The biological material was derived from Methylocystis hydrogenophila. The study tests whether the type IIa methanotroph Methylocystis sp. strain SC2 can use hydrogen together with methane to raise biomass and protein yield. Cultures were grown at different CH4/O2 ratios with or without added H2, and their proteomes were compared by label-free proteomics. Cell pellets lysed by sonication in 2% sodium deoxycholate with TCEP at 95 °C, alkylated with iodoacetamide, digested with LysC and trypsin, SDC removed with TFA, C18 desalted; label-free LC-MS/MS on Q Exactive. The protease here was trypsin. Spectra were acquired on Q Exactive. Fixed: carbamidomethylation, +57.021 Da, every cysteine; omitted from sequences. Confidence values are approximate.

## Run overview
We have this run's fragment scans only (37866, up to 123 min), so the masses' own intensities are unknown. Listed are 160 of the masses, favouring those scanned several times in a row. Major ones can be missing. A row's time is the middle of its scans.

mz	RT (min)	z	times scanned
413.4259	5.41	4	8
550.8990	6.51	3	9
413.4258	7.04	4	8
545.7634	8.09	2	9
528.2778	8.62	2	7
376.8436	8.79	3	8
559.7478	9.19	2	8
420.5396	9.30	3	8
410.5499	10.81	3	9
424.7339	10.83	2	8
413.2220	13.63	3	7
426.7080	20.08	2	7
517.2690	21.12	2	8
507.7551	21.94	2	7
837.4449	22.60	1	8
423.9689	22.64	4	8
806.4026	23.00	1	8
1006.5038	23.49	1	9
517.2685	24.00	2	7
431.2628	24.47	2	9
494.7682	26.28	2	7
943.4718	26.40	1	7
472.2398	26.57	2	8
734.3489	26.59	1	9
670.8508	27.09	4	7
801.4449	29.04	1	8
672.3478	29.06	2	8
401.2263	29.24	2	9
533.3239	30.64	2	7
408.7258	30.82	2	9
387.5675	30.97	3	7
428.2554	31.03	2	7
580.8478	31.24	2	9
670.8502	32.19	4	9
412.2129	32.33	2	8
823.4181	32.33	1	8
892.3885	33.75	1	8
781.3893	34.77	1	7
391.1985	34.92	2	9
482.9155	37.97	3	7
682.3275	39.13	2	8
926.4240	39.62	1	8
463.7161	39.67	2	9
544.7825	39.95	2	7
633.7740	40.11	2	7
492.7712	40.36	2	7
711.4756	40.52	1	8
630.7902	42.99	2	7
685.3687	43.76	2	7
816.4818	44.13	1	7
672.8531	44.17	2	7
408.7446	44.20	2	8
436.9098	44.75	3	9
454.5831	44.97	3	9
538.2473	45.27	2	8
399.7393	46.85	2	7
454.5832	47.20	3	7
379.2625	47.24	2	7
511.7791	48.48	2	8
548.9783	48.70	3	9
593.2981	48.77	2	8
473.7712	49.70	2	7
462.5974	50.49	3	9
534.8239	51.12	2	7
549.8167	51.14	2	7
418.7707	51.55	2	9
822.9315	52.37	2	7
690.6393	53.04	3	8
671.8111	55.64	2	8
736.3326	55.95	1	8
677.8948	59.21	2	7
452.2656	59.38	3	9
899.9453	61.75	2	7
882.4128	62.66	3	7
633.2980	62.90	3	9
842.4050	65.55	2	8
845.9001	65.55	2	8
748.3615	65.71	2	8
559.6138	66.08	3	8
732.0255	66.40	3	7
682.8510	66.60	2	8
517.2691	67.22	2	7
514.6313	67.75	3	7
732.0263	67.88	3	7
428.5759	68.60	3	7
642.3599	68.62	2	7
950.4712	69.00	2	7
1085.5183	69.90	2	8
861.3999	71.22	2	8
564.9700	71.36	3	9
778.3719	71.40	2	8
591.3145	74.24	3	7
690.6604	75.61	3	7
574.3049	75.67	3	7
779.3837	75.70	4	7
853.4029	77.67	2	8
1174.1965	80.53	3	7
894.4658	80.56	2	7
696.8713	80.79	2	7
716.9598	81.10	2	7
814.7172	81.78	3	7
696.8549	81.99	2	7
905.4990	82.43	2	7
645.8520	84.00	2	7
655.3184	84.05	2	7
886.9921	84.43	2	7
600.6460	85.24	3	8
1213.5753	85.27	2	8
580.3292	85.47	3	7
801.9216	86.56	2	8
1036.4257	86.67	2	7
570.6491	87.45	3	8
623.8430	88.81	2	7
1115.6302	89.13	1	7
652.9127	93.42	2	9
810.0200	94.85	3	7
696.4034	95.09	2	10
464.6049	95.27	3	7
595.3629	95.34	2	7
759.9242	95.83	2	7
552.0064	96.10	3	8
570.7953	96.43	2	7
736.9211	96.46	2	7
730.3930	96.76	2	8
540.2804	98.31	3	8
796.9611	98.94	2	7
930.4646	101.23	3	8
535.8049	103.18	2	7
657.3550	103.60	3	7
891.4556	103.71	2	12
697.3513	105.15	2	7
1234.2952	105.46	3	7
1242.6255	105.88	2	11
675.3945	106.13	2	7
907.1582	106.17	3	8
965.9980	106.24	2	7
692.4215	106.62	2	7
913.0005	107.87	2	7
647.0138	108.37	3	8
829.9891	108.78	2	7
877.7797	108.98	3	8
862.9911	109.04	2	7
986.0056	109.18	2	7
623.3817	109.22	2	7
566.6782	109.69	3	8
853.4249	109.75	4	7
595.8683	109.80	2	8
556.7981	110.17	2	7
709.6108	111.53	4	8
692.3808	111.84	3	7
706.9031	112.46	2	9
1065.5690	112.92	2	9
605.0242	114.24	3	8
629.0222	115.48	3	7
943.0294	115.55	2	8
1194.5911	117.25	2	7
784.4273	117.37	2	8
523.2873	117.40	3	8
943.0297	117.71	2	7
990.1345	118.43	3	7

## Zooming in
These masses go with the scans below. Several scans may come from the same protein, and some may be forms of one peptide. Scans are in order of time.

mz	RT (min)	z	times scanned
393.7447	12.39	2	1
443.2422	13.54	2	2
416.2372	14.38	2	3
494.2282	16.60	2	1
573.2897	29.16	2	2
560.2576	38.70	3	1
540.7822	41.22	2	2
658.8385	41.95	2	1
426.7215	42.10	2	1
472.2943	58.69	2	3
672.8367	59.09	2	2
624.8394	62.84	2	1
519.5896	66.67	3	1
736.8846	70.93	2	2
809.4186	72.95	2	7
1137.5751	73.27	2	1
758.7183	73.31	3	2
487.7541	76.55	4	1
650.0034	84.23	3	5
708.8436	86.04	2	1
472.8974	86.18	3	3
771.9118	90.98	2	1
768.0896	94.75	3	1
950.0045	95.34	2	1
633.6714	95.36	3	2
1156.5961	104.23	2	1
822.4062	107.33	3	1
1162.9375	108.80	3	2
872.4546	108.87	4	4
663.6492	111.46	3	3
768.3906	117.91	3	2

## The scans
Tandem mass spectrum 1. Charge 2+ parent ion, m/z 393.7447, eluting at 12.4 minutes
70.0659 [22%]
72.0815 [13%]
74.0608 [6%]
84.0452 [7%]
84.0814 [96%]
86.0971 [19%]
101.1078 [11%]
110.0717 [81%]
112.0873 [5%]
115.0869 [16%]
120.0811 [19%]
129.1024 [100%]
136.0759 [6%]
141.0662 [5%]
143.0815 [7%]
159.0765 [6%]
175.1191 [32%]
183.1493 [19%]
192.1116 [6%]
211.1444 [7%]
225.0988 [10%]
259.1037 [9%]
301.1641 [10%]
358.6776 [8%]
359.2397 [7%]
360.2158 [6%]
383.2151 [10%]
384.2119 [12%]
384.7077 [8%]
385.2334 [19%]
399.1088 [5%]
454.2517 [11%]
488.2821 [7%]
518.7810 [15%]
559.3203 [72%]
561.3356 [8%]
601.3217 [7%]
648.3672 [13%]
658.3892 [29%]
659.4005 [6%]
Match: KVAEAIR
Estimated confidence: almost certain, 99%
Identified fragments: 84.08 = immonium K-17; 559.32 = y(5); 175.12 = y(1); 658.39 = y(6); 86.10 = immonium L/I; 385.23 = p-17^2+; 72.08 = immonium V; 101.11 = a(1); 488.28 = y(4); 359.24 = y(3); 84.05 = immonium E-18; 211.14 = b(2)-17; 112.09 = immonium R-17

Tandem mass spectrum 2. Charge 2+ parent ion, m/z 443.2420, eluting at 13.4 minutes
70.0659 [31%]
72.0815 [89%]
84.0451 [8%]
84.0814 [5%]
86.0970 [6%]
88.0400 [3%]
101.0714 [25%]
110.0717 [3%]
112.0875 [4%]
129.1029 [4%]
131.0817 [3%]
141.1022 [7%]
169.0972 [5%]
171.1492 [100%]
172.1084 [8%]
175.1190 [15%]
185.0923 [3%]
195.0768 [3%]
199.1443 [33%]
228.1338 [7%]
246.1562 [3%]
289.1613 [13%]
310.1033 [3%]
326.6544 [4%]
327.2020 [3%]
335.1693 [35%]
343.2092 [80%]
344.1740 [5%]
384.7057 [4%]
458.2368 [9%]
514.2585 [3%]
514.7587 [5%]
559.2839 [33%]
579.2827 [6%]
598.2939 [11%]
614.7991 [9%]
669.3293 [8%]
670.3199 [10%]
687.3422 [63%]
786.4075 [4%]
Match: VVQTDPAR
Estimated confidence: almost certain, 99%
Identified fragments: 171.15 = a(2); 72.08 = immonium V; 343.21 = y(3); 687.34 = y(6); 335.17 = y(6)-18^2+; 199.14 = b(2); 559.28 = y(5); 70.07 = immonium P; 101.07 = immonium Q; 175.12 = y(1); 670.32 = y(6)-17; 458.24 = y(4); 669.33 = y(6)-18; 84.05 = immonium Q-17; 228.13 = internal VQ; 141.10 = internal PA-28; 169.10 = internal PA; 344.17 = y(6)^2+; 786.41 = y(7); 384.71 = y(7)-18^2+; 112.09 = immonium R-17; 246.16 = y(2); 88.04 = immonium D; 327.20 = b(3)

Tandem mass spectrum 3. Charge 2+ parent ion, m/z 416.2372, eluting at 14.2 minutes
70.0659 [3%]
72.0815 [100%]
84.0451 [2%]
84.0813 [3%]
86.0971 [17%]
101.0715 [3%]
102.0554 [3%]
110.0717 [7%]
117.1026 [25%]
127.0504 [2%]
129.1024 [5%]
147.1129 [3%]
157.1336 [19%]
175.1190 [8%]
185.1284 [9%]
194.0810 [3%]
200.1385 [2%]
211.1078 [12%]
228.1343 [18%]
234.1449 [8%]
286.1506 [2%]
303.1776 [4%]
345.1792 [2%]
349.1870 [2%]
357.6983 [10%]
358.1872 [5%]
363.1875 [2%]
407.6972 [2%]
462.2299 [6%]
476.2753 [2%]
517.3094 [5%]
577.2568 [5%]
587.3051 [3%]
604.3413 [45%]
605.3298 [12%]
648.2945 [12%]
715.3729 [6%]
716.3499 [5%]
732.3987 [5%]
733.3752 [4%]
Match: VQSTLQR
Estimated confidence: highly likely, 95%
Identified fragments: 72.08 = immonium V; 604.34 = y(5); 228.13 = b(2); 86.10 = immonium L/I; 211.11 = b(2)-17; 357.70 = y(6)-18^2+; 175.12 = y(1); 715.37 = y(6)-17; 732.40 = y(6); 358.19 = y(6)-17^2+; 517.31 = y(4); 303.18 = y(2); 101.07 = immonium Q; 200.14 = a(2); 286.15 = y(2)-17; 84.05 = immonium Q-17

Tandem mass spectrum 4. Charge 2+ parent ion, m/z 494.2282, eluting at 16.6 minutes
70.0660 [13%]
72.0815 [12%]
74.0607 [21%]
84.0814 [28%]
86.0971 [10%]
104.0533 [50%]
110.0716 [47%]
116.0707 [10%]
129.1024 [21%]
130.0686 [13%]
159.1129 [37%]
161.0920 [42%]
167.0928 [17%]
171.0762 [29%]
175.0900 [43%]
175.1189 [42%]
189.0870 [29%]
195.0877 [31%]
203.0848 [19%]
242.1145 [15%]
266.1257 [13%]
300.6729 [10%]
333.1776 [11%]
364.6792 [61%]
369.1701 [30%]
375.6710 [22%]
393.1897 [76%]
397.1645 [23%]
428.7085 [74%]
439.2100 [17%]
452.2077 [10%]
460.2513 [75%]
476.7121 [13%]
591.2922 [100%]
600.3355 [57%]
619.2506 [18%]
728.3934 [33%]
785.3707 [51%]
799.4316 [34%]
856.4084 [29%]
Match: unknown

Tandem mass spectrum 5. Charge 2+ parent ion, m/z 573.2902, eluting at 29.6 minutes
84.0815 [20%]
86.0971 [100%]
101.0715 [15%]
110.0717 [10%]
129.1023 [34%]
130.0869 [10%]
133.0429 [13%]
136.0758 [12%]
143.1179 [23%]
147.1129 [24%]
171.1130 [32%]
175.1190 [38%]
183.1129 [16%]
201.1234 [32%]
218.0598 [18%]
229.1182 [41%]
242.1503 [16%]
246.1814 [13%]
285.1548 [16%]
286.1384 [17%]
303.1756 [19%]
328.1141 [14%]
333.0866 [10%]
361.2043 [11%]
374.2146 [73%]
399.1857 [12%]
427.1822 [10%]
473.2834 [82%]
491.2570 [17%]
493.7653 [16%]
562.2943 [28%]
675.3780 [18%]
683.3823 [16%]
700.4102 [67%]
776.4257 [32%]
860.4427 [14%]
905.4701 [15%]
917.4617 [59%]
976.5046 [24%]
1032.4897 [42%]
Match: LDGCQVVAQR
Estimated confidence: almost certain, 99%
Identified fragments: 86.10 = immonium L/I; 473.28 = y(4); 374.21 = y(3); 700.41 = y(6); 917.46 = y(8); 1032.49 = y(9); 229.12 = b(2); 175.12 = y(1); 201.12 = a(2); 303.18 = y(2); 218.06 = internal GC; 286.14 = b(3); 683.38 = y(6)-17; 101.07 = immonium Q; 860.44 = y(7); 133.04 = immonium C(cam); 333.09 = internal DGC
Probably co-isolated: VAAETLATTNR, charge 2, m/z 573.81; its peaks: 171.11 = b(2); 242.15 = b(3); 491.26 = y(4); 562.29 = y(5); 675.38 = y(6); 776.43 = y(7); 905.47 = y(8); 976.50 = y(9)

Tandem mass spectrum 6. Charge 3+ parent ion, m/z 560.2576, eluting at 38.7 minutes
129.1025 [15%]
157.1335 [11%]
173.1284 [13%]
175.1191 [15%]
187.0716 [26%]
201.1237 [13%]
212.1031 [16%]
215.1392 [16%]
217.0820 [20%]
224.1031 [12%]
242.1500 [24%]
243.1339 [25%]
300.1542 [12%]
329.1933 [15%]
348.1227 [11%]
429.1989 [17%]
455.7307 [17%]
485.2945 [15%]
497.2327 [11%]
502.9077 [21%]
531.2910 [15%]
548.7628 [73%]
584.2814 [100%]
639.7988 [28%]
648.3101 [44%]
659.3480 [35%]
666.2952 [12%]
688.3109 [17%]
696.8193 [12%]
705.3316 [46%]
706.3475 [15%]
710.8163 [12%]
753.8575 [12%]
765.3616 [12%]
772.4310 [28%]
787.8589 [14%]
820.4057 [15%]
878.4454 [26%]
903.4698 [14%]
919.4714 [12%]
Match: DGPNQAGEYFDRPGR
Estimated confidence: almost certain, 99%
Identified fragments: 584.28 = y(10)^2+; 548.76 = y(9)^2+; 705.33 = y(12)^2+; 648.31 = y(11)^2+; 639.80 = y(11)-17^2+; 187.07 = internal GE; 502.91 = y(13)^3+; 455.73 = y(7)^2+; 212.10 = internal PN; 175.12 = y(1); 329.19 = y(3); 485.29 = y(4); 696.82 = y(12)-17^2+; 753.86 = y(13)^2+

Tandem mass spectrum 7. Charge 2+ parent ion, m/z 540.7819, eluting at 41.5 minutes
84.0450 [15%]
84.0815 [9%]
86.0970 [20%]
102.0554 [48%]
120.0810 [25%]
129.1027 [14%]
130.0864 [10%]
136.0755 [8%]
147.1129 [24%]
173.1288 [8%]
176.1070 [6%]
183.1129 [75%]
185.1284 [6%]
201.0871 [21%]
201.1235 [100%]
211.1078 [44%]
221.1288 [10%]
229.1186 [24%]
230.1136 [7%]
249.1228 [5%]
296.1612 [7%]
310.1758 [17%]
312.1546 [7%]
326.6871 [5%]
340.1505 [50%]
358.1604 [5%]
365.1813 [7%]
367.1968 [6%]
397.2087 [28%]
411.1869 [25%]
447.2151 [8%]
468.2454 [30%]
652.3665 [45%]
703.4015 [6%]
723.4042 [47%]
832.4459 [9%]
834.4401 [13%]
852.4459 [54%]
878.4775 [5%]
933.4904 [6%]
Match: EVEALAASYK
Estimated confidence: almost certain, 99%
Identified fragments: 201.12 = a(2); 852.45 = y(8); 340.15 = b(3)-18; 102.06 = a(1); 723.40 = y(7); 652.37 = y(6); 211.11 = b(2)-18; 468.25 = y(4); 397.21 = y(3); 411.19 = b(4)-18; 229.12 = b(2); 147.11 = y(1); 201.09 = internal EA; 86.10 = immonium L/I; 310.18 = y(2); 84.05 = immonium E-18; 129.10 = y(1)-18; 834.44 = y(8)-18; 130.09 = y(1)-17; 84.08 = immonium K-17; 136.08 = immonium Y; 230.11 = internal AAS; 185.13 = internal AL; 358.16 = b(3); 326.69 = y(6)^2+

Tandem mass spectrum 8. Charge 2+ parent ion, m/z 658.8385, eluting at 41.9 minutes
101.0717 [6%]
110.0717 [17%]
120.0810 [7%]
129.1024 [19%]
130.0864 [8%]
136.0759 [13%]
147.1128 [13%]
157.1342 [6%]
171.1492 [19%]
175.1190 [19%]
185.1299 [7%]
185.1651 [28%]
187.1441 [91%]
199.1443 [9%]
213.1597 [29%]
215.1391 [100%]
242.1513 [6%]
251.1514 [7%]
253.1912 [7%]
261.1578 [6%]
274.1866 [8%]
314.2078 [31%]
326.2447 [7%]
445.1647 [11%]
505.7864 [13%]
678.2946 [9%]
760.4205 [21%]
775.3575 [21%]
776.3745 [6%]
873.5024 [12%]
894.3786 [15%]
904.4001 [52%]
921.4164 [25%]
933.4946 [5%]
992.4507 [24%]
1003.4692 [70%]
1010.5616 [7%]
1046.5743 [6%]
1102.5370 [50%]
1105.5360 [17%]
Match: TLVVEDQEEVR
Estimated confidence: almost certain, 99%
Identified fragments: 215.14 = b(2); 187.14 = a(2); 1003.47 = y(8); 904.40 = y(7); 1102.54 = y(9); 314.21 = b(3); 213.16 = internal LV; 185.17 = internal LV-28; 775.36 = y(6); 171.15 = internal VV-28; 175.12 = y(1); 199.14 = internal VV; 274.19 = y(2); 101.07 = immonium Q

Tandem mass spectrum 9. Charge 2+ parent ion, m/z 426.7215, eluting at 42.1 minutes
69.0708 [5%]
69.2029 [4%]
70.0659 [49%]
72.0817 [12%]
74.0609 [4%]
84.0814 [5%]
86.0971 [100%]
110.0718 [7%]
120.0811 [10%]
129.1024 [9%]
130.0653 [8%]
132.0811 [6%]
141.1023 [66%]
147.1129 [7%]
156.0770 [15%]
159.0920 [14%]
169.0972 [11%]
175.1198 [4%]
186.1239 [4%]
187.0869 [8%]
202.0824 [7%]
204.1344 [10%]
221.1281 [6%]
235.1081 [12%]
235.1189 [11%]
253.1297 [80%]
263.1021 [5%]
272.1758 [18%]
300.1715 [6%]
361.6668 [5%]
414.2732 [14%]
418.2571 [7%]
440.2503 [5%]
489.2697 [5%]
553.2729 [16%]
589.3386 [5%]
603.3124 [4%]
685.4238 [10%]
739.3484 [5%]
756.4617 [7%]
Match: IWSNVPH
Estimated confidence: highly likely, 90%
Identified fragments: 86.10 = immonium L/I; 253.13 = y(2); 70.07 = immonium P; 272.18 = a(2); 553.27 = y(5); 156.08 = y(1); 159.09 = immonium W; 72.08 = immonium V; 235.12 = y(2)-18; 110.07 = immonium H; 202.08 = internal SN; 300.17 = b(2); 739.35 = y(6); 361.67 = y(6)-17^2+

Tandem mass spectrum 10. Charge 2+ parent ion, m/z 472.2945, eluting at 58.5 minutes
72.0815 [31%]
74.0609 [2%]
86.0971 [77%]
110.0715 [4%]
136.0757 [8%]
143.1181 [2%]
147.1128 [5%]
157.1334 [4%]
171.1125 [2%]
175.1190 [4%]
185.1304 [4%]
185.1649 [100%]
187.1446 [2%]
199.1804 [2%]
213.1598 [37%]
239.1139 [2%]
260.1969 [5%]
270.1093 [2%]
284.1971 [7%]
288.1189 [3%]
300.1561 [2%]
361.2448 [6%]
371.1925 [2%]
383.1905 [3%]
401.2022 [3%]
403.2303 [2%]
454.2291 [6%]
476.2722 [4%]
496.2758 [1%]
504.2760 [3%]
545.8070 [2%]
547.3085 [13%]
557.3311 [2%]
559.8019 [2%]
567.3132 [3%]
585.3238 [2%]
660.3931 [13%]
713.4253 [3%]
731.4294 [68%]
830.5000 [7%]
Match: LVALADTIK
Estimated confidence: almost certain, 99%
Identified fragments: 185.16 = a(2); 86.10 = immonium L/I; 731.43 = y(7); 213.16 = b(2); 72.08 = immonium V; 547.31 = y(5); 660.39 = y(6); 284.20 = b(3); 830.50 = y(8); 361.24 = y(3); 147.11 = y(1); 260.20 = y(2); 185.13 = internal AL; 157.13 = internal AL-28; 476.27 = y(4); 401.20 = internal LADT; 713.43 = y(7)-18; 288.12 = internal ADT; 371.19 = internal ALAD; 143.12 = internal VA-28; 74.06 = immonium T; 171.11 = internal VA; 300.16 = internal LAD; 270.11 = internal ADT-18

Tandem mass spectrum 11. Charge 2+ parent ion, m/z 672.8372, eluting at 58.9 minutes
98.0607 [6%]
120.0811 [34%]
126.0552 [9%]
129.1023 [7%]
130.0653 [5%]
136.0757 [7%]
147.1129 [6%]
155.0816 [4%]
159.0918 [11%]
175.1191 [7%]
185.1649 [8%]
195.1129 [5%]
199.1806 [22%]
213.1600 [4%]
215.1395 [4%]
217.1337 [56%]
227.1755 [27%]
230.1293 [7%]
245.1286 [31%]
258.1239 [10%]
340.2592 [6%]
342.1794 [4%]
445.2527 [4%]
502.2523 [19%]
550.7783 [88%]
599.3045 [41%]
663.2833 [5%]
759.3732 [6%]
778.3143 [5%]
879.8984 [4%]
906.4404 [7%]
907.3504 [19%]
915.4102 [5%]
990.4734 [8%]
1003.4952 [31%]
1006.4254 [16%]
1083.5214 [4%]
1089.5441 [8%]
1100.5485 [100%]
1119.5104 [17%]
Match: FPPPFANEQAAR
Estimated confidence: almost certain, 99%
Identified fragments: 1100.55 = y(10); 550.78 = y(10)^2+; 217.13 = a(2); 599.30 = y(11)^2+; 120.08 = immonium F; 1003.50 = y(9); 245.13 = b(2); 502.25 = y(9)^2+; 175.12 = y(1); 906.44 = y(8); 759.37 = y(7); 195.11 = internal PP; 1083.52 = y(10)-17; 342.18 = b(3); 445.25 = y(4)

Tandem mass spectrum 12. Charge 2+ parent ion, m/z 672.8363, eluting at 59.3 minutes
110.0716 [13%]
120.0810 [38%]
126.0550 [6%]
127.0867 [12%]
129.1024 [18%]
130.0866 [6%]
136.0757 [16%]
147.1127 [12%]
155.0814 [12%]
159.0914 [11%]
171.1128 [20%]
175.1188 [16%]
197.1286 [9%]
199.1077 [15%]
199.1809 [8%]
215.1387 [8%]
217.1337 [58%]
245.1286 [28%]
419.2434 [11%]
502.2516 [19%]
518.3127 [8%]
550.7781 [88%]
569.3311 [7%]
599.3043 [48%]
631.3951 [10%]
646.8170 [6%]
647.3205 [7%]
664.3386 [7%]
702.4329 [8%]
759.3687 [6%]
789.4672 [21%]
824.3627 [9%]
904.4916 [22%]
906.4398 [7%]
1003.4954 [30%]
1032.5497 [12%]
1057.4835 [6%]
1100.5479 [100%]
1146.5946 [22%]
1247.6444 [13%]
The same precursor as scan 11 and at about the same time. Shared peaks include that scan's y(1), y(7), y(8), y(9), y(9)^2+, y(10), y(10)^2+ and y(11)^2+.
Match: FPPPFANEQAAR
Estimated confidence: almost certain, 99%
Identified fragments: 1100.55 = y(10); 550.78 = y(10)^2+; 217.13 = a(2); 599.30 = y(11)^2+; 120.08 = immonium F; 1003.50 = y(9); 245.13 = b(2); 502.25 = y(9)^2+; 175.12 = y(1); 906.44 = y(8); 759.37 = y(7)

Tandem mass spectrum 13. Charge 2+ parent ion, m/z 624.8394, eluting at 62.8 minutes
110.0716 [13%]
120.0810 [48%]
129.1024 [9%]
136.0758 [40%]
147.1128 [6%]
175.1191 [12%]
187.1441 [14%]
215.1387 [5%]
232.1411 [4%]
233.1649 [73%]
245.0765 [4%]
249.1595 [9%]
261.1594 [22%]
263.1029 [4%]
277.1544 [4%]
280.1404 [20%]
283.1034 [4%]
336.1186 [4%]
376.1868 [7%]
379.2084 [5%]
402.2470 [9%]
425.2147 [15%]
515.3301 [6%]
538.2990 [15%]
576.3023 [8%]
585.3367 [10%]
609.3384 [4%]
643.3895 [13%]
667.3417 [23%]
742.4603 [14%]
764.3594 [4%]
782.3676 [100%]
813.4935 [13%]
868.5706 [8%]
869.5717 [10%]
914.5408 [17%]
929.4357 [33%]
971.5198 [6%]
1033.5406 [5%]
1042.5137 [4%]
Match: NGYTAVQLGIGR
Estimated confidence: almost certain, 99%
Identified fragments: 136.08 = immonium Y; 914.54 = y(9); 742.46 = y(7); 813.49 = y(8); 643.39 = y(6); 175.12 = y(1); 402.25 = y(4); 515.33 = y(5); 232.14 = y(2)

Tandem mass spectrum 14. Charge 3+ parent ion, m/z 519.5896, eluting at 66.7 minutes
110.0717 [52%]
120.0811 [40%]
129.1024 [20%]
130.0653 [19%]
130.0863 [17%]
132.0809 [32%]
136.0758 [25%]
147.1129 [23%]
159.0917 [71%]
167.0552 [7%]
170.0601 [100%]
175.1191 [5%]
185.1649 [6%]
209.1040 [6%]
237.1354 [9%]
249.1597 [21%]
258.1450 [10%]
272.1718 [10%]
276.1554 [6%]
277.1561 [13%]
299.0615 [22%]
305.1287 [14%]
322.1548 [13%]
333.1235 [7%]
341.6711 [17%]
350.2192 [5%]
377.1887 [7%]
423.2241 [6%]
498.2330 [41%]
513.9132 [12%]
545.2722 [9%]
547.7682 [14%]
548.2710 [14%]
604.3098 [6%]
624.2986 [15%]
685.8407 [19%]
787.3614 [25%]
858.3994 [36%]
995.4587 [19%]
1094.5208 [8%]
Match: WYIVHAYSNFEK
Estimated confidence: almost certain, 99%
Identified fragments: 159.09 = immonium W; 110.07 = immonium H; 498.23 = y(8)^2+; 120.08 = immonium F; 858.40 = y(7); 136.08 = immonium Y; 787.36 = y(6); 147.11 = y(1); 249.16 = internal YI-28; 129.10 = y(1)-18; 685.84 = y(11)^2+; 995.46 = y(8); 130.09 = y(1)-17; 624.30 = y(5); 548.27 = y(9)^2+ iso1; 547.77 = y(9)^2+; 322.15 = a(2); 277.16 = internal YI; 513.91 = p-17^3+; 258.15 = y(2)-18; 237.14 = internal VH; 1094.52 = y(9); 276.16 = y(2); 423.22 = y(3); 209.10 = internal HA; 604.31 = y(10)^2+; 350.22 = internal IVH

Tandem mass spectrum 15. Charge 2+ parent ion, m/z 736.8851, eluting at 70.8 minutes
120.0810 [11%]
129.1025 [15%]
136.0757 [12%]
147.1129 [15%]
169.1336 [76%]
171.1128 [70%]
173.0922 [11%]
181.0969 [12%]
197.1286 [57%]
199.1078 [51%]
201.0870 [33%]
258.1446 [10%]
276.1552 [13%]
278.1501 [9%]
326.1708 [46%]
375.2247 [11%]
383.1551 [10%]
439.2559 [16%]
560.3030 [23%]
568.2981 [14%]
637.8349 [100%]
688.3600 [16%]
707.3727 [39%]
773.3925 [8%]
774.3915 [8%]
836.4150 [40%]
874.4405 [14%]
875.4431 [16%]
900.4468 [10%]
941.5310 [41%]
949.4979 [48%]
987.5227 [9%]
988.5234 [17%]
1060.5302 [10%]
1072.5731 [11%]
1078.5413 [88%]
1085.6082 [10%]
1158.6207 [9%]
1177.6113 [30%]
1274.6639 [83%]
Match: PTPVELEFGQVEK
Estimated confidence: almost certain, 99%
Identified fragments: 637.83 = y(11)^2+; 1078.54 = y(9); 1274.66 = y(11); 169.13 = internal PV-28; 171.11 = a(2); 197.13 = internal PV; 199.11 = b(2); 949.50 = y(8); 326.17 = internal PVE; 836.42 = y(7); 707.37 = y(6); 1177.61 = y(10); 560.30 = y(5); 688.36 = y(12)^2+; 439.26 = internal PVEL; 147.11 = y(1); 129.10 = y(1)-18; 568.30 = internal PVELE; 276.16 = y(2); 181.10 = b(2)-18; 375.22 = y(3); 120.08 = immonium F; 258.14 = y(2)-18; 1060.53 = y(9)-18; 278.15 = b(3)-18

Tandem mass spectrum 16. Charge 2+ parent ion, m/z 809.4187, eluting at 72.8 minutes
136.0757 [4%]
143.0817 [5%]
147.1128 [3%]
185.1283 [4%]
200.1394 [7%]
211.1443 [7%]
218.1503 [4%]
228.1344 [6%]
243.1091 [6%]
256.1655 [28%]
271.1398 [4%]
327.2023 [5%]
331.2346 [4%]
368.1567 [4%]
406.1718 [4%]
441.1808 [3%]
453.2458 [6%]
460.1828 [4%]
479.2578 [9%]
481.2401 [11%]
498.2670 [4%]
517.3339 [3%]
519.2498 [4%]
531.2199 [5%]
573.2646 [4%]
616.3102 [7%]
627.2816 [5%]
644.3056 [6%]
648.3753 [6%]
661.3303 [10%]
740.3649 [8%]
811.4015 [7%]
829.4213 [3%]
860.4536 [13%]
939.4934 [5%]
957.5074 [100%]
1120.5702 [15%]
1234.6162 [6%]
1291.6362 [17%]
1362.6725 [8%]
Match: AALAGNYPPDMSVLAK
Estimated confidence: almost certain, 99%
Identified fragments: 957.51 = y(9); 256.17 = b(3); 1291.64 = y(12); 1120.57 = y(10); 860.45 = y(8); 481.24 = b(6)-17; 661.33 = b(7); 479.26 = y(9)^2+; 1362.67 = y(13); 200.14 = y(2)-18; 648.38 = y(6); 243.11 = internal AGN; 644.31 = b(7)-17; 1234.62 = y(11); 627.28 = internal PPDMSV; 327.20 = b(4); 939.49 = y(9)-18; 143.08 = b(2); 185.13 = internal AL; 218.15 = y(2); 406.17 = internal AGNY; 331.23 = y(3); 136.08 = immonium Y; 498.27 = b(6); 147.11 = y(1); 441.18 = internal PPDM; 517.33 = y(5)

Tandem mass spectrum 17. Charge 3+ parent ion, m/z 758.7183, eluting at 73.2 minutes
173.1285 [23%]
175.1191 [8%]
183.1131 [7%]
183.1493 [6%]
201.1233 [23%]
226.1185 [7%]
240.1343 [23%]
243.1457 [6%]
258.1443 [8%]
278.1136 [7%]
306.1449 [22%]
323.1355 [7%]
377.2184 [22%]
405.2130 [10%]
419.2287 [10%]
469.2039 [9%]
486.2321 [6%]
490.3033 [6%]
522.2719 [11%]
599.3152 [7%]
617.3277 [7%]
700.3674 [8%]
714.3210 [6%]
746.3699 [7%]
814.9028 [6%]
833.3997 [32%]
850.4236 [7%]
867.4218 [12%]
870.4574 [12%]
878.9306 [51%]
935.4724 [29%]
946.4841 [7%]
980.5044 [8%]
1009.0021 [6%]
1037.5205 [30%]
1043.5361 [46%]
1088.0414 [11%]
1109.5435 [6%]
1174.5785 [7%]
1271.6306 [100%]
Match: VTGFLGADNKPMPISEEEALR
Estimated confidence: almost certain, 99%
Identified fragments: 1271.63 = y(11); 878.93 = y(16)^2+; 1043.54 = y(9); 833.40 = y(7); 1037.52 = y(19)^2+; 935.47 = y(17)^2+; 201.12 = b(2); 240.13 = b(3)-18; 173.13 = a(2); 377.22 = a(4); 306.14 = internal TGF; 522.27 = y(9)^2+; 1088.04 = y(20)^2+; 419.23 = internal TGFL; 405.21 = b(4); 258.14 = b(3); 175.12 = y(1); 700.37 = y(12)^2+; 617.33 = y(5); 850.42 = y(15)^2+; 1174.58 = y(10); 183.11 = b(2)-18; 746.37 = y(6); 946.48 = y(8); 599.32 = y(5)-18; 814.90 = y(14)^2+; 243.15 = internal NK; 1009.00 = y(18)^2+

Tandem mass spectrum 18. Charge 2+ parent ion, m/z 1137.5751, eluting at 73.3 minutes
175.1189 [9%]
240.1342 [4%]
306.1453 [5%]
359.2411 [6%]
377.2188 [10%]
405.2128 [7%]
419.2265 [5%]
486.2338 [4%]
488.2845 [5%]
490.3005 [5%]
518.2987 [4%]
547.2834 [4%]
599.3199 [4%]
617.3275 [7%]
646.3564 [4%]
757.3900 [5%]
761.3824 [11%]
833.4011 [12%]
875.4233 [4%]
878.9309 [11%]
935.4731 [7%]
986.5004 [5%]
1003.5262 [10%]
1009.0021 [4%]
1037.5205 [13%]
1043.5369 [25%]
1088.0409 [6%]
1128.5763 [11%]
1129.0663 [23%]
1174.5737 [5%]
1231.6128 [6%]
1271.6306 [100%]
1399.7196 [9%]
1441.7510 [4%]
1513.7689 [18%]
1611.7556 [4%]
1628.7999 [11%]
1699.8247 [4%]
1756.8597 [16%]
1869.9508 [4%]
Same neutral mass as scan 17, in a different charge state and at about the same time. The peaks in common include that scan's y(9), y(10), y(11), y(16)^2+, y(17)^2+, y(18)^2+, y(19)^2+ and y(20)^2+.
Match: VTGFLGADNKPMPISEEEALR
Estimated confidence: almost certain, 99%
Identified fragments: 1271.63 = y(11); 1043.54 = y(9); 1129.07 = p-17^2+; 1513.77 = y(13); 1756.86 = y(16); 1037.52 = y(19)^2+; 833.40 = y(7); 761.38 = b(8); 878.93 = y(16)^2+; 1128.58 = p-18^2+; 1628.80 = y(14); 377.22 = a(4); 1003.53 = b(10); 1399.72 = y(12); 175.12 = y(1); 935.47 = y(17)^2+; 617.33 = y(5); 405.21 = b(4); 359.24 = y(3); 1088.04 = y(20)^2+; 1231.61 = b(12); 306.15 = internal TGF; 488.28 = y(4); 986.50 = b(10)-17; 490.30 = a(5); 419.23 = internal TGFL; 1174.57 = y(10); 757.39 = y(13)^2+; 875.42 = b(9); 518.30 = b(5); 1699.82 = y(15); 1441.75 = b(14); 1869.95 = y(17); 1009.00 = y(18)^2+; 240.13 = b(3)-18; 1611.76 = y(14)-17; 646.36 = b(7); 599.32 = y(5)-18

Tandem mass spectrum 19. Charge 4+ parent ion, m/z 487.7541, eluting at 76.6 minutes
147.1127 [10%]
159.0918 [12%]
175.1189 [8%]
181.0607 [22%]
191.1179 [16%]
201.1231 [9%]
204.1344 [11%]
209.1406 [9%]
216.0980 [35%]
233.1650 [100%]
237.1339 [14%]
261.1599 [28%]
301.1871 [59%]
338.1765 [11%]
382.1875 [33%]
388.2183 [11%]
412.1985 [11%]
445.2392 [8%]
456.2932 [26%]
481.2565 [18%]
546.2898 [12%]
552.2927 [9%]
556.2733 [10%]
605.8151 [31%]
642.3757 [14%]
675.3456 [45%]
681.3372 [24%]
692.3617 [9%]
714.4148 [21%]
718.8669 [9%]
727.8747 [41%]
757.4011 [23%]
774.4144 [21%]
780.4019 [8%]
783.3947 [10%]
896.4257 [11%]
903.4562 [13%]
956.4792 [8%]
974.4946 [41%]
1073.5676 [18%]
Match: FLSQPFHVAEVFTGSPGK
Estimated confidence: highly likely, 90%
Identified fragments: 233.17 = a(2); 301.19 = y(3); 675.35 = y(7)-18; 974.49 = y(10)-18; 727.87 = y(14)-18^2+; 216.10 = internal SQ; 382.19 = internal PFH; 605.82 = y(12)-18^2+; 261.16 = b(2); 681.34 = internal PFHVAE; 774.41 = y(8)-18; 1073.57 = y(11)-18; 481.26 = internal PFHV; 237.13 = internal HV; 903.46 = y(9)-18; 546.29 = y(6); 204.13 = y(2); 338.18 = y(7)-18^2+; 388.22 = y(4); 147.11 = y(1); 556.27 = b(5)-17; 201.12 = internal LS; 209.14 = internal HV-28; 552.29 = internal PFHVA; 445.24 = y(5)

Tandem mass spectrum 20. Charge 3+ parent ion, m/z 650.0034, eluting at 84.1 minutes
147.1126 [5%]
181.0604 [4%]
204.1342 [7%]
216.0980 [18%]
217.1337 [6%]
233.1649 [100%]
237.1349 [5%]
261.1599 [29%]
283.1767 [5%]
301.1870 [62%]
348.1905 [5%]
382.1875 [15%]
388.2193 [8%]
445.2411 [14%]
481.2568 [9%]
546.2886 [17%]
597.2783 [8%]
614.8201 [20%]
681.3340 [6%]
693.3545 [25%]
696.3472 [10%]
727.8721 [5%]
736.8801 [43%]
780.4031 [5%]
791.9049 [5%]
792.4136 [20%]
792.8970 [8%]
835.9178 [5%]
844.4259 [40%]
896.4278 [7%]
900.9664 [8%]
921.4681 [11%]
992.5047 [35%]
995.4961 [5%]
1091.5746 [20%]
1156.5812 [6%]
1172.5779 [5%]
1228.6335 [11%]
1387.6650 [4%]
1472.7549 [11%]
The same neutral mass as scan 19, at another charge, but 8 min later. The peaks in common include scan 19's b(2), y(1), y(2), y(3), y(4), y(5) and y(6).
Match: FLSQPFHVAEVFTGSPGK
Estimated confidence: almost certain, 99%
Identified fragments: 233.16 = a(2); 301.19 = y(3); 736.88 = y(14)^2+; 844.43 = y(16)^2+; 992.50 = y(10); 261.16 = b(2); 693.35 = y(7); 1091.57 = y(11); 614.82 = y(12)^2+; 216.10 = internal SQ; 546.29 = y(6); 382.19 = internal PFH; 445.24 = y(5); 1228.63 = y(12); 921.47 = y(9); 1472.75 = y(14); 481.26 = internal PFHV; 388.22 = y(4); 900.97 = y(17)^2+; 204.13 = y(2); 1156.58 = b(10); 681.33 = internal PFHVAE; 727.87 = y(14)-18^2+; 147.11 = y(1); 348.19 = b(3); 791.90 = y(15)-18^2+; 835.92 = y(16)-17^2+; 237.13 = internal HV; 283.18 = y(3)-18

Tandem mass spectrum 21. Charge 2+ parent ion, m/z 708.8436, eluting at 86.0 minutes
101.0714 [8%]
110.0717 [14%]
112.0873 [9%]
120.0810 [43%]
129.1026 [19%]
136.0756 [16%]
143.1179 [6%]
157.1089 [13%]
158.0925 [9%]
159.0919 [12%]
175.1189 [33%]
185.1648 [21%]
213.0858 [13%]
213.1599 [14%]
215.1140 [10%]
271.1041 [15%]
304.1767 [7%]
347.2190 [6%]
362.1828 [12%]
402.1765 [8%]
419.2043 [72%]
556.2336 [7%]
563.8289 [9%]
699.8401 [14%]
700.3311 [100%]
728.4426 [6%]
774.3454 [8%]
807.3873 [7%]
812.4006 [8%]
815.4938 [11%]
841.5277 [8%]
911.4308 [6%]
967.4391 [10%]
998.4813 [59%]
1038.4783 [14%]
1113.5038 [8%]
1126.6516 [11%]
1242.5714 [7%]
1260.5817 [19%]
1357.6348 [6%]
Match: RFDWSFAGAFGR
Estimated confidence: almost certain, 99%
Identified fragments: 700.33 = p-17^2+; 419.20 = b(3); 998.48 = y(9); 120.08 = immonium F; 175.12 = y(1); 1260.58 = y(11); 1038.48 = b(9); 699.84 = p-18^2+; 157.11 = y(1)-18; 362.18 = y(3)-17; 159.09 = immonium W; 967.44 = b(8); 215.11 = y(2)-17; 112.09 = immonium R-17; 158.09 = y(1)-17; 402.18 = b(3)-17; 1113.50 = y(10); 812.40 = y(8); 304.18 = b(2); 1242.57 = b(11)

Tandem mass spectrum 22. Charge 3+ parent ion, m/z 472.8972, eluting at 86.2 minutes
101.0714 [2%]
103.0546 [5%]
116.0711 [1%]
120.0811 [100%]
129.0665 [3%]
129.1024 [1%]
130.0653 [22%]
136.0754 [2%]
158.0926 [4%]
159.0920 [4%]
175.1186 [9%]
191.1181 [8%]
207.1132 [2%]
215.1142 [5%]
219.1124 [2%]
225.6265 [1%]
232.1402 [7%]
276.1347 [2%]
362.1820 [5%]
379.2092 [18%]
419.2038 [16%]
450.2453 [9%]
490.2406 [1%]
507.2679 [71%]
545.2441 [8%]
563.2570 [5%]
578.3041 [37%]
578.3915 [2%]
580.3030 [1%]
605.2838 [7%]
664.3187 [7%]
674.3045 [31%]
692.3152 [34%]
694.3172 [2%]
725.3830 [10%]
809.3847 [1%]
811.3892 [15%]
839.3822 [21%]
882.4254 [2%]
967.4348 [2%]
Same neutral mass as scan 21, in a different charge state and at about the same time. Shared peaks include that scan's b(3), b(8) and y(1).
Match: RFDWSFAGAFGR
Estimated confidence: almost certain, 99%
Identified fragments: 120.08 = immonium F; 507.27 = y(5); 578.30 = y(6); 692.32 = b(5); 674.30 = b(5)-18; 839.38 = b(6); 379.21 = y(3); 419.20 = b(3); 811.39 = a(6); 175.12 = y(1); 450.25 = y(4); 191.12 = internal FA-28; 232.14 = y(2); 664.32 = a(5); 605.28 = b(4); 362.18 = y(3)-17; 215.11 = y(2)-17; 159.09 = immonium W; 158.09 = y(1)-17; 129.07 = internal AG; 101.07 = internal AG-28; 276.13 = internal FAG; 219.11 = internal FA; 967.43 = b(8); 490.24 = y(5)-17; 225.63 = y(4)^2+

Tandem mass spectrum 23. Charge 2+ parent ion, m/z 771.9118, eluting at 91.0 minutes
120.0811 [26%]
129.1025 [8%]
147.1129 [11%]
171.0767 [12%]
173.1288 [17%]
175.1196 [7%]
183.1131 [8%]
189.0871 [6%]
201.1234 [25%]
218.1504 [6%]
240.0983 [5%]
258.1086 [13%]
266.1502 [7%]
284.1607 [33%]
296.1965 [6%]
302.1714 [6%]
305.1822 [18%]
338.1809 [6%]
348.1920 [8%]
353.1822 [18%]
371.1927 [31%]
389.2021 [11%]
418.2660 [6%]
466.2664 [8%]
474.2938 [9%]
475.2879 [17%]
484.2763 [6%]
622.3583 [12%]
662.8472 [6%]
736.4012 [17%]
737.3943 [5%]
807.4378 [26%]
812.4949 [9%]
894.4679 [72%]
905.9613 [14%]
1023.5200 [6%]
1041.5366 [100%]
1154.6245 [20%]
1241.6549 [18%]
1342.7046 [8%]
Match: unidentified

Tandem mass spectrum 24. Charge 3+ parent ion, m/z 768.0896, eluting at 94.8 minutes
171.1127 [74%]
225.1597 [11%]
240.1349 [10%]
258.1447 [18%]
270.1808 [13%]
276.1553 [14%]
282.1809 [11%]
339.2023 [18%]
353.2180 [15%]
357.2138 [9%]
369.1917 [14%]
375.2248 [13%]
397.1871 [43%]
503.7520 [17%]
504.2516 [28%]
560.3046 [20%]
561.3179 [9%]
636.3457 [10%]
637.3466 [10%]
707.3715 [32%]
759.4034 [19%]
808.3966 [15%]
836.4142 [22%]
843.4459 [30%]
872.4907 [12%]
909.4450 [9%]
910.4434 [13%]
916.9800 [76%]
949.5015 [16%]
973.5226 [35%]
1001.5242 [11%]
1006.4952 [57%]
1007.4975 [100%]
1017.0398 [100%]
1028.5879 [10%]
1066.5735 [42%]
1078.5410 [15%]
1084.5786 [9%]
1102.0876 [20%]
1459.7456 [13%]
Relative to scan 15, the neutral mass is about 829.49 Da heavier. Shared peaks include that scan's y(2), y(3), y(5), y(6), y(7), y(8) and y(9). Shifted by that mass: scan 15's b(2) to 1028.59 (b(10) here).
Match: VAVSIFGRPTPVELEFGQVEK
Estimated confidence: highly likely, 90%
Identified fragments: 1017.04 = y(18)^2+; 916.98 = y(16)^2+; 171.11 = b(2); 1066.57 = y(19)^2+; 973.52 = y(17)^2+; 707.37 = y(6); 843.45 = y(15)^2+; 836.41 = y(7); 1102.09 = y(20)^2+; 560.30 = y(5); 258.14 = y(2)-18; 339.20 = b(4)-18; 949.50 = y(8); 1078.54 = y(9); 276.16 = y(2); 375.22 = y(3); 270.18 = b(3); 1028.59 = b(10); 357.21 = b(4)

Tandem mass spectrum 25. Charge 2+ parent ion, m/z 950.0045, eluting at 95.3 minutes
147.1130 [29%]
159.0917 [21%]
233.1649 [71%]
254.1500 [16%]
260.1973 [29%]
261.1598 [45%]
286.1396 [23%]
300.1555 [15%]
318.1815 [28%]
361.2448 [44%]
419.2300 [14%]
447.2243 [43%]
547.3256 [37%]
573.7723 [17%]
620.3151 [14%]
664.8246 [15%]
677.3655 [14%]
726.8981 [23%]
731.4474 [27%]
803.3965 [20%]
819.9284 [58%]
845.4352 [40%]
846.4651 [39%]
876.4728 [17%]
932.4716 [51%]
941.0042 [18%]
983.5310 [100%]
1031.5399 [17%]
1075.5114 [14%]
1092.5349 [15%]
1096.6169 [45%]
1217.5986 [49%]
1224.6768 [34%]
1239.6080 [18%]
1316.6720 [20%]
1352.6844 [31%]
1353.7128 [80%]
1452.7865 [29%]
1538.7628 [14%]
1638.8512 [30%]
Match: FLGEVEQIHDALWTLK
Estimated confidence: almost certain, 99%
Identified fragments: 983.53 = y(8); 1353.71 = y(11); 233.16 = a(2); 819.93 = y(14)^2+; 1096.62 = y(9); 261.16 = b(2); 361.24 = y(3); 447.22 = b(4); 846.47 = y(7); 547.33 = y(4); 1224.68 = y(10); 1352.68 = b(12); 1638.85 = y(14); 147.11 = y(1); 260.20 = y(2); 1452.79 = y(12); 318.18 = b(3); 731.45 = y(6); 726.90 = y(12)^2+; 286.14 = internal GEV; 159.09 = immonium W; 803.40 = b(7); 941.00 = p-18^2+; 1239.61 = b(11); 876.47 = y(15)^2+; 300.16 = internal LGE; 1538.76 = b(13); 677.37 = y(11)^2+; 419.23 = a(4)

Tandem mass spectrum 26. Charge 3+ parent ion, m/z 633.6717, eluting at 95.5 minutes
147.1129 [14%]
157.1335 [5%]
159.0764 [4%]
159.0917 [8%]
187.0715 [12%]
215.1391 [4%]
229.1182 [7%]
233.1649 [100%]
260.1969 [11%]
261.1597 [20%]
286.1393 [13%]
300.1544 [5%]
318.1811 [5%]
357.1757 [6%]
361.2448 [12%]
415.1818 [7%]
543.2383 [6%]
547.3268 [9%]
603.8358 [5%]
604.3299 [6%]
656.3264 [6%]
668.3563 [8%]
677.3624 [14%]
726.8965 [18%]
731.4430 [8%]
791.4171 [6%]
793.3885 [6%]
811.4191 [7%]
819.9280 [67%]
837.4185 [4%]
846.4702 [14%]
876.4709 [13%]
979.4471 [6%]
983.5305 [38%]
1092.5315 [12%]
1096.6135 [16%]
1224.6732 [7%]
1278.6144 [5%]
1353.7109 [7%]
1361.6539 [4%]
The same neutral mass as scan 25, in a different charge state and at about the same time. The peaks in common include scan 25's y(8), y(9), y(10), y(11), y(11)^2+, y(12)^2+, y(14)^2+ and y(15)^2+.
Match: FLGEVEQIHDALWTLK
Estimated confidence: almost certain, 99%
Identified fragments: 233.16 = a(2); 819.93 = y(14)^2+; 983.53 = y(8); 261.16 = b(2); 726.90 = y(12)^2+; 1096.61 = y(9); 147.11 = y(1); 846.47 = y(7); 677.36 = y(11)^2+; 876.47 = y(15)^2+; 286.14 = internal GEV; 187.07 = internal GE; 361.24 = y(3); 260.20 = y(2); 547.33 = y(4); 159.09 = immonium W; 731.44 = y(6); 668.36 = y(11)-18^2+; 229.12 = internal EV; 1353.71 = y(11); 415.18 = internal GEVE; 1224.67 = y(10); 604.33 = y(10)-17^2+; 791.42 = y(13)^2+; 357.18 = internal VEQ; 300.15 = internal LGE; 603.84 = y(10)-18^2+; 318.18 = b(3); 159.08 = internal GE-28; 215.14 = internal TL

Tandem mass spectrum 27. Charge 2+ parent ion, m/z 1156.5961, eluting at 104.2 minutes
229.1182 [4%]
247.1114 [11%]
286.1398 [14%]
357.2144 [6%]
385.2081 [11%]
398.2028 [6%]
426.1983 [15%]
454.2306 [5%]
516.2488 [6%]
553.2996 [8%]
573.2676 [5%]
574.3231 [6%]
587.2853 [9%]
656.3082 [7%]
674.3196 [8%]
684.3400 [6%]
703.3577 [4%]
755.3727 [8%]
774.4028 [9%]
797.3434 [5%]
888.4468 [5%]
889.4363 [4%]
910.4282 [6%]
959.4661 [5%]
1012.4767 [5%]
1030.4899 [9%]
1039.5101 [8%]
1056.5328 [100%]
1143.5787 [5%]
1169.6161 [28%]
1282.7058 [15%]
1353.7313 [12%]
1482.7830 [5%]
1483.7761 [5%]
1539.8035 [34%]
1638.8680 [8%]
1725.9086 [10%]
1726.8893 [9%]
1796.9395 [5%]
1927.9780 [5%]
Match: no confident match

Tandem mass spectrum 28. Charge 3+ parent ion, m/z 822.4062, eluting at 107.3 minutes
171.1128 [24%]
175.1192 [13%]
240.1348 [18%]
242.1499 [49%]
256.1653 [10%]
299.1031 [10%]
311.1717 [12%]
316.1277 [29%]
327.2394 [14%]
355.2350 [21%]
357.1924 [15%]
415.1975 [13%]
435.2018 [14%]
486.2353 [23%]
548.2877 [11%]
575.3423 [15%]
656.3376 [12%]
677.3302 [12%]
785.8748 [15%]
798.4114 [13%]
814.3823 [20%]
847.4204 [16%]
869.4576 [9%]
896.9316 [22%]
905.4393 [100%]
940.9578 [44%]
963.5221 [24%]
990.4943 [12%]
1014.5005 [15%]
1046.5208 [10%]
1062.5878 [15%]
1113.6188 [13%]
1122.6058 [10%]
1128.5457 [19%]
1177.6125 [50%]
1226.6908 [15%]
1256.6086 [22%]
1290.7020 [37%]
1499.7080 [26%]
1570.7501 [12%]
Match: GLWEVAPAAAGWQNSLHEIMER
Estimated confidence: almost certain, 99%
Identified fragments: 905.44 = y(16)^2+; 940.96 = y(17)^2+; 316.13 = internal WE; 1499.71 = y(12); 171.11 = b(2); 486.24 = b(4); 1256.61 = y(10); 896.93 = y(16)-17^2+; 814.38 = y(6); 1128.55 = y(9); 240.13 = internal APA; 357.19 = b(3); 785.87 = y(13)^2+; 1014.50 = y(8); 435.20 = y(3); 415.20 = internal WEV; 175.12 = y(1); 311.17 = internal APAA; 1570.75 = y(13); 990.49 = y(18)^2+; 656.34 = b(6); 677.33 = y(5); 548.29 = y(4)

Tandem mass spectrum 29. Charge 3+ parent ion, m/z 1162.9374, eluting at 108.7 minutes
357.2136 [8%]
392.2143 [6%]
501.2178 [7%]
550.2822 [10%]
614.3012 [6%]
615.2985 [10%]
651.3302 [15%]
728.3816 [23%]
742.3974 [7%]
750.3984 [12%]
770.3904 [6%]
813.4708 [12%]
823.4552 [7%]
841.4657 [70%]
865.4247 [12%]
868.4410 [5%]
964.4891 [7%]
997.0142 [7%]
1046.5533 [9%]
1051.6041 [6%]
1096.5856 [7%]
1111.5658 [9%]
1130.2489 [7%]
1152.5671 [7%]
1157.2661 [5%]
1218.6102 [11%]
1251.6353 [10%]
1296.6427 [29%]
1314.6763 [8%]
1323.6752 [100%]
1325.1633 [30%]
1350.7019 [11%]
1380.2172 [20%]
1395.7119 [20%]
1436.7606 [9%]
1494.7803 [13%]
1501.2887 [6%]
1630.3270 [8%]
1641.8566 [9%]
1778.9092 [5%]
Match: VKEEELLPIGAEITADHFVVGQFVDVTGTSTGK
Estimated confidence: almost certain, 99%
Identified fragments: 1323.68 = y(26)^2+; 841.47 = b(7); 1296.64 = y(13); 728.38 = b(6); 1395.71 = y(14); 1380.22 = y(27)^2+; 651.33 = y(7); 1494.78 = y(15); 750.40 = y(8); 813.47 = a(7); 865.42 = y(9); 1218.61 = y(24)^2+; 615.30 = b(5); 550.28 = y(6); 1111.57 = y(11); 1641.86 = y(16); 1436.76 = y(28)^2+; 1046.55 = b(19)^2+; 1630.33 = y(31)^2+; 1314.68 = y(26)-18^2+; 357.21 = b(3); 823.46 = b(7)-18; 501.22 = internal EEEL; 997.01 = b(18)^2+; 964.49 = y(10); 1051.60 = b(9); 392.21 = y(4); 1501.29 = y(29)^2+; 1157.27 = p-17^3+; 1778.91 = y(17)

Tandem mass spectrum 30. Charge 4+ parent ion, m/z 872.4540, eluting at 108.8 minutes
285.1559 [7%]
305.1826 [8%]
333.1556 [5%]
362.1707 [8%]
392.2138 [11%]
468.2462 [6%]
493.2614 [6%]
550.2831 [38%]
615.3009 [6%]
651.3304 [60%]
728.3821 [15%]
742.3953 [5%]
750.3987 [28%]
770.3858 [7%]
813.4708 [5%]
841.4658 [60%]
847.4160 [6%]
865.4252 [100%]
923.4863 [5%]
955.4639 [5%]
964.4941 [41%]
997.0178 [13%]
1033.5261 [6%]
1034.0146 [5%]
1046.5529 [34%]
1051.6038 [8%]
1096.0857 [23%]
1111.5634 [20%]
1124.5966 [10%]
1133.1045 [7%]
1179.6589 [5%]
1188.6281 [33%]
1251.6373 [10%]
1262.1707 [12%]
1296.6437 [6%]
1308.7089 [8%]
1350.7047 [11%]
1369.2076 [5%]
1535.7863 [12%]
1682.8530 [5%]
The same neutral mass as scan 29, at another charge and at about the same time. Recurring here: scan 29's y(4), y(6), y(7), y(8), y(9), y(10), y(11) and y(13).
Match: VKEEELLPIGAEITADHFVVGQFVDVTGTSTGK
Estimated confidence: almost certain, 99%
Identified fragments: 865.43 = y(9); 651.33 = y(7); 841.47 = b(7); 964.49 = y(10); 550.28 = y(6); 1046.55 = b(19)^2+; 1188.63 = b(22)^2+; 750.40 = y(8); 1096.09 = b(20)^2+; 1111.56 = y(11); 728.38 = b(6); 997.02 = b(18)^2+; 1262.17 = b(23)^2+; 392.21 = y(4); 1124.60 = b(21)^2+; 362.17 = internal FVD; 1051.60 = b(9); 305.18 = y(3); 1308.71 = b(12); 285.16 = internal VGQ; 1296.64 = y(13); 615.30 = b(5); 493.26 = y(5); 847.42 = y(9)-18; 468.25 = b(4)-18; 923.49 = b(17)^2+; 1369.21 = b(25)^2+; 813.47 = a(7); 1179.66 = b(11); 333.16 = internal GQF

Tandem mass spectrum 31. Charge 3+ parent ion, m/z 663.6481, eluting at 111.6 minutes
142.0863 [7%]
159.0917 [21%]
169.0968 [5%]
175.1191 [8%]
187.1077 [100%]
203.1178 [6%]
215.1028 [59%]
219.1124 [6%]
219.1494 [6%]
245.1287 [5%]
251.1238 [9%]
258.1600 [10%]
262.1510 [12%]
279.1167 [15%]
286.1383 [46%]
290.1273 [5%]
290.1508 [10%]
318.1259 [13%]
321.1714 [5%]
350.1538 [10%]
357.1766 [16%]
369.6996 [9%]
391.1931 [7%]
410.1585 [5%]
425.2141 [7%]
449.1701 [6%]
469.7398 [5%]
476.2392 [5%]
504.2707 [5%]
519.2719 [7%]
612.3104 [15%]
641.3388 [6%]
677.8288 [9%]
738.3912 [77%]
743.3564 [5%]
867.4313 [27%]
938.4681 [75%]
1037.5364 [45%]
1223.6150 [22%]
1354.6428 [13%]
Match: DVAAFMMWVAEPHLESR
Estimated confidence: almost certain, 99%
Identified fragments: 187.11 = a(2); 738.39 = y(6); 938.47 = y(8); 215.10 = b(2); 286.14 = b(3); 1037.54 = y(9); 867.43 = y(7); 1223.62 = y(10); 159.09 = immonium W; 357.18 = b(4); 279.12 = internal FM; 612.31 = y(10)^2+; 1354.64 = y(11); 318.13 = internal MW; 262.15 = y(2); 350.15 = internal AFM; 290.15 = internal AAF; 369.70 = y(6)^2+; 677.83 = y(11)^2+; 175.12 = y(1); 425.21 = y(7)-18^2+; 391.19 = y(3); 519.27 = y(9)^2+; 449.17 = internal MMW; 219.11 = internal AF; 641.34 = y(5); 504.27 = y(4); 410.16 = internal FMM; 743.36 = y(12)^2+; 469.74 = y(8)^2+; 321.17 = y(5)^2+

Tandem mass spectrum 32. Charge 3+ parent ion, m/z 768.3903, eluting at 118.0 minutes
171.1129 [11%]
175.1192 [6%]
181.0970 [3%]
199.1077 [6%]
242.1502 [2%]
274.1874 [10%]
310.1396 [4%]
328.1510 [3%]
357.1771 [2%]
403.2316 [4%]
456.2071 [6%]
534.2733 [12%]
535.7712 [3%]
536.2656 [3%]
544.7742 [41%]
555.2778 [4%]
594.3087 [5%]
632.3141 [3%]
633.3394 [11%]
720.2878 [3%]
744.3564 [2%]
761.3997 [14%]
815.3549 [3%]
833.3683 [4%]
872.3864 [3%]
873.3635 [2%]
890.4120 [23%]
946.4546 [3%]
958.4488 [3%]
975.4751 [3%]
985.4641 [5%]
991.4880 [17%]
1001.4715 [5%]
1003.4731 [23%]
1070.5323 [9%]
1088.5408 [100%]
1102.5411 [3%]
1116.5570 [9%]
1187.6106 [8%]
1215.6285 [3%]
Match: GLADQFEEILVPTEQVMEVR
Estimated confidence: almost certain, 99%
Identified fragments: 1088.54 = y(9); 544.77 = y(9)^2+; 1003.47 = b(9); 991.49 = y(8); 761.40 = y(6); 534.27 = y(4); 171.11 = b(2); 633.34 = y(5); 274.19 = y(2); 1070.53 = y(9)-18; 1116.56 = b(10); 1187.61 = y(10); 456.21 = internal PTEQ; 175.12 = y(1); 199.11 = internal PT; 985.46 = b(9)-18; 594.31 = y(10)^2+; 403.23 = y(3); 310.14 = internal PTE-18; 555.28 = internal PTEQV; 328.15 = internal PTE; 872.39 = b(8)-18; 975.48 = a(9); 535.77 = y(9)-18^2+; 181.10 = internal PT-18; 536.27 = y(9)-17^2+; 1215.63 = b(11); 873.36 = b(8)-17; 357.18 = b(4); 242.15 = b(3)

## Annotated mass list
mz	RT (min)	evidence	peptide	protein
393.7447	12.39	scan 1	KVAEAIR	nusG
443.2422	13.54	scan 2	VVQTDPAR	rplC
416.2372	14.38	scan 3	VQSTLQR	atpD
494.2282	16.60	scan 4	unknown	-
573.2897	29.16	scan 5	LDGCQVVAQR	rplC
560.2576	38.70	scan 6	DGPNQAGEYFDRPGR	Cytochrome c1 (A0ABX6EQI8)
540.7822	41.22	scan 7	EVEALAASYK	Cytochrome c1 (A0ABX6EQI8)
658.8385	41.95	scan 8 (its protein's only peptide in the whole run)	TLVVEDQEEVR	histidine kinase (A0A3G8M5P1) (rests on one peptide)
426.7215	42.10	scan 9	IWSNVPH	Cytochrome c1 (A0ABX6EQI8)
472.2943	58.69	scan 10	LVALADTIK	atpD
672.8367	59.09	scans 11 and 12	FPPPFANEQAAR	Cytochrome c1 (A0ABX6EQI8)
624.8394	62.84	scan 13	NGYTAVQLGIGR	rplC
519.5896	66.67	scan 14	WYIVHAYSNFEK	nusG
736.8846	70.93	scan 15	PTPVELEFGQVEK	a variant or close relative of nusG
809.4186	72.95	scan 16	AALAGNYPPDMSVLAK	Cytochrome c1 (A0ABX6EQI8)
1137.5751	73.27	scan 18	VTGFLGADNKPMPISEEEALR	nusG
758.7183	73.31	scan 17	VTGFLGADNKPMPISEEEALR	nusG
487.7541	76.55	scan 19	FLSQPFHVAEVFTGSPGK	atpD
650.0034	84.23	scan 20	FLSQPFHVAEVFTGSPGK	atpD
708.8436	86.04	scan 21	RFDWSFAGAFGR	Cytochrome c1 (A0ABX6EQI8)
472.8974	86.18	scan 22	RFDWSFAGAFGR	Cytochrome c1 (A0ABX6EQI8)
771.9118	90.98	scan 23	unknown	-
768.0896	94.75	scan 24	VAVSIFGRPTPVELEFGQVEK	a variant or close relative of nusG
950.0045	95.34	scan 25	FLGEVEQIHDALWTLK	NAD(P)/FAD-dependent oxidoreductase (A0ABX6EJ79)
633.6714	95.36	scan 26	FLGEVEQIHDALWTLK	NAD(P)/FAD-dependent oxidoreductase (A0ABX6EJ79)
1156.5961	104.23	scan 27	unknown	-
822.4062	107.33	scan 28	GLWEVAPAAAGWQNSLHEIMER	NAD(P)/FAD-dependent oxidoreductase (A0ABX6EJ79)
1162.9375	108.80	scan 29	VKEEELLPIGAEITADHFVVGQFVDVTGTSTGK	rplC
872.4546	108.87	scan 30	VKEEELLPIGAEITADHFVVGQFVDVTGTSTGK	rplC
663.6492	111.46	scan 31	DVAAFMMWVAEPHLESR	Cytochrome c1 (A0ABX6EQI8)
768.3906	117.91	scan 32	GLADQFEEILVPTEQVMEVR	nusG

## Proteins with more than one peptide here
- Scans 1, 14, 15, 17, 18, 24 and 32: 6 peptides of Transcription termination/antitermination protein NusG (nusG, A0A3G8M896, Methylocystis rosea) or of its close relatives.
- Scans 2, 5, 13, 29 and 30: 4 peptides of Large ribosomal subunit protein uL3 (rplC, A0A3G8M6I9, Methylocystis rosea). These scans cover residues 30-39, 44-55, 85-117 and 178-185 of its 245 residues.
- Scans 3, 10, 19 and 20: 3 peptides of ATP synthase subunit beta (atpD, A0A3G8M5E6, Methylocystis rosea). These scans cover residues 371-377 and 410-436 of its 475 residues.
- Scans 6, 7, 9, 11, 12, 16, 21, 22 and 31: 7 peptides of Cytochrome c1 (F7D13_01000, A0ABX6EQI8, Methylocystis rosea). These scans cover residues 58-69, 112-121, 124-138, 143-170, 257-273 and 298-304 of its 304 residues.
- Scans 25, 26 and 28: 2 peptides of NAD(P)/FAD-dependent oxidoreductase (F7D13_11745, A0ABX6EJ79, Methylocystis rosea). These scans cover residues 131-146 and 160-181 of its 522 residues.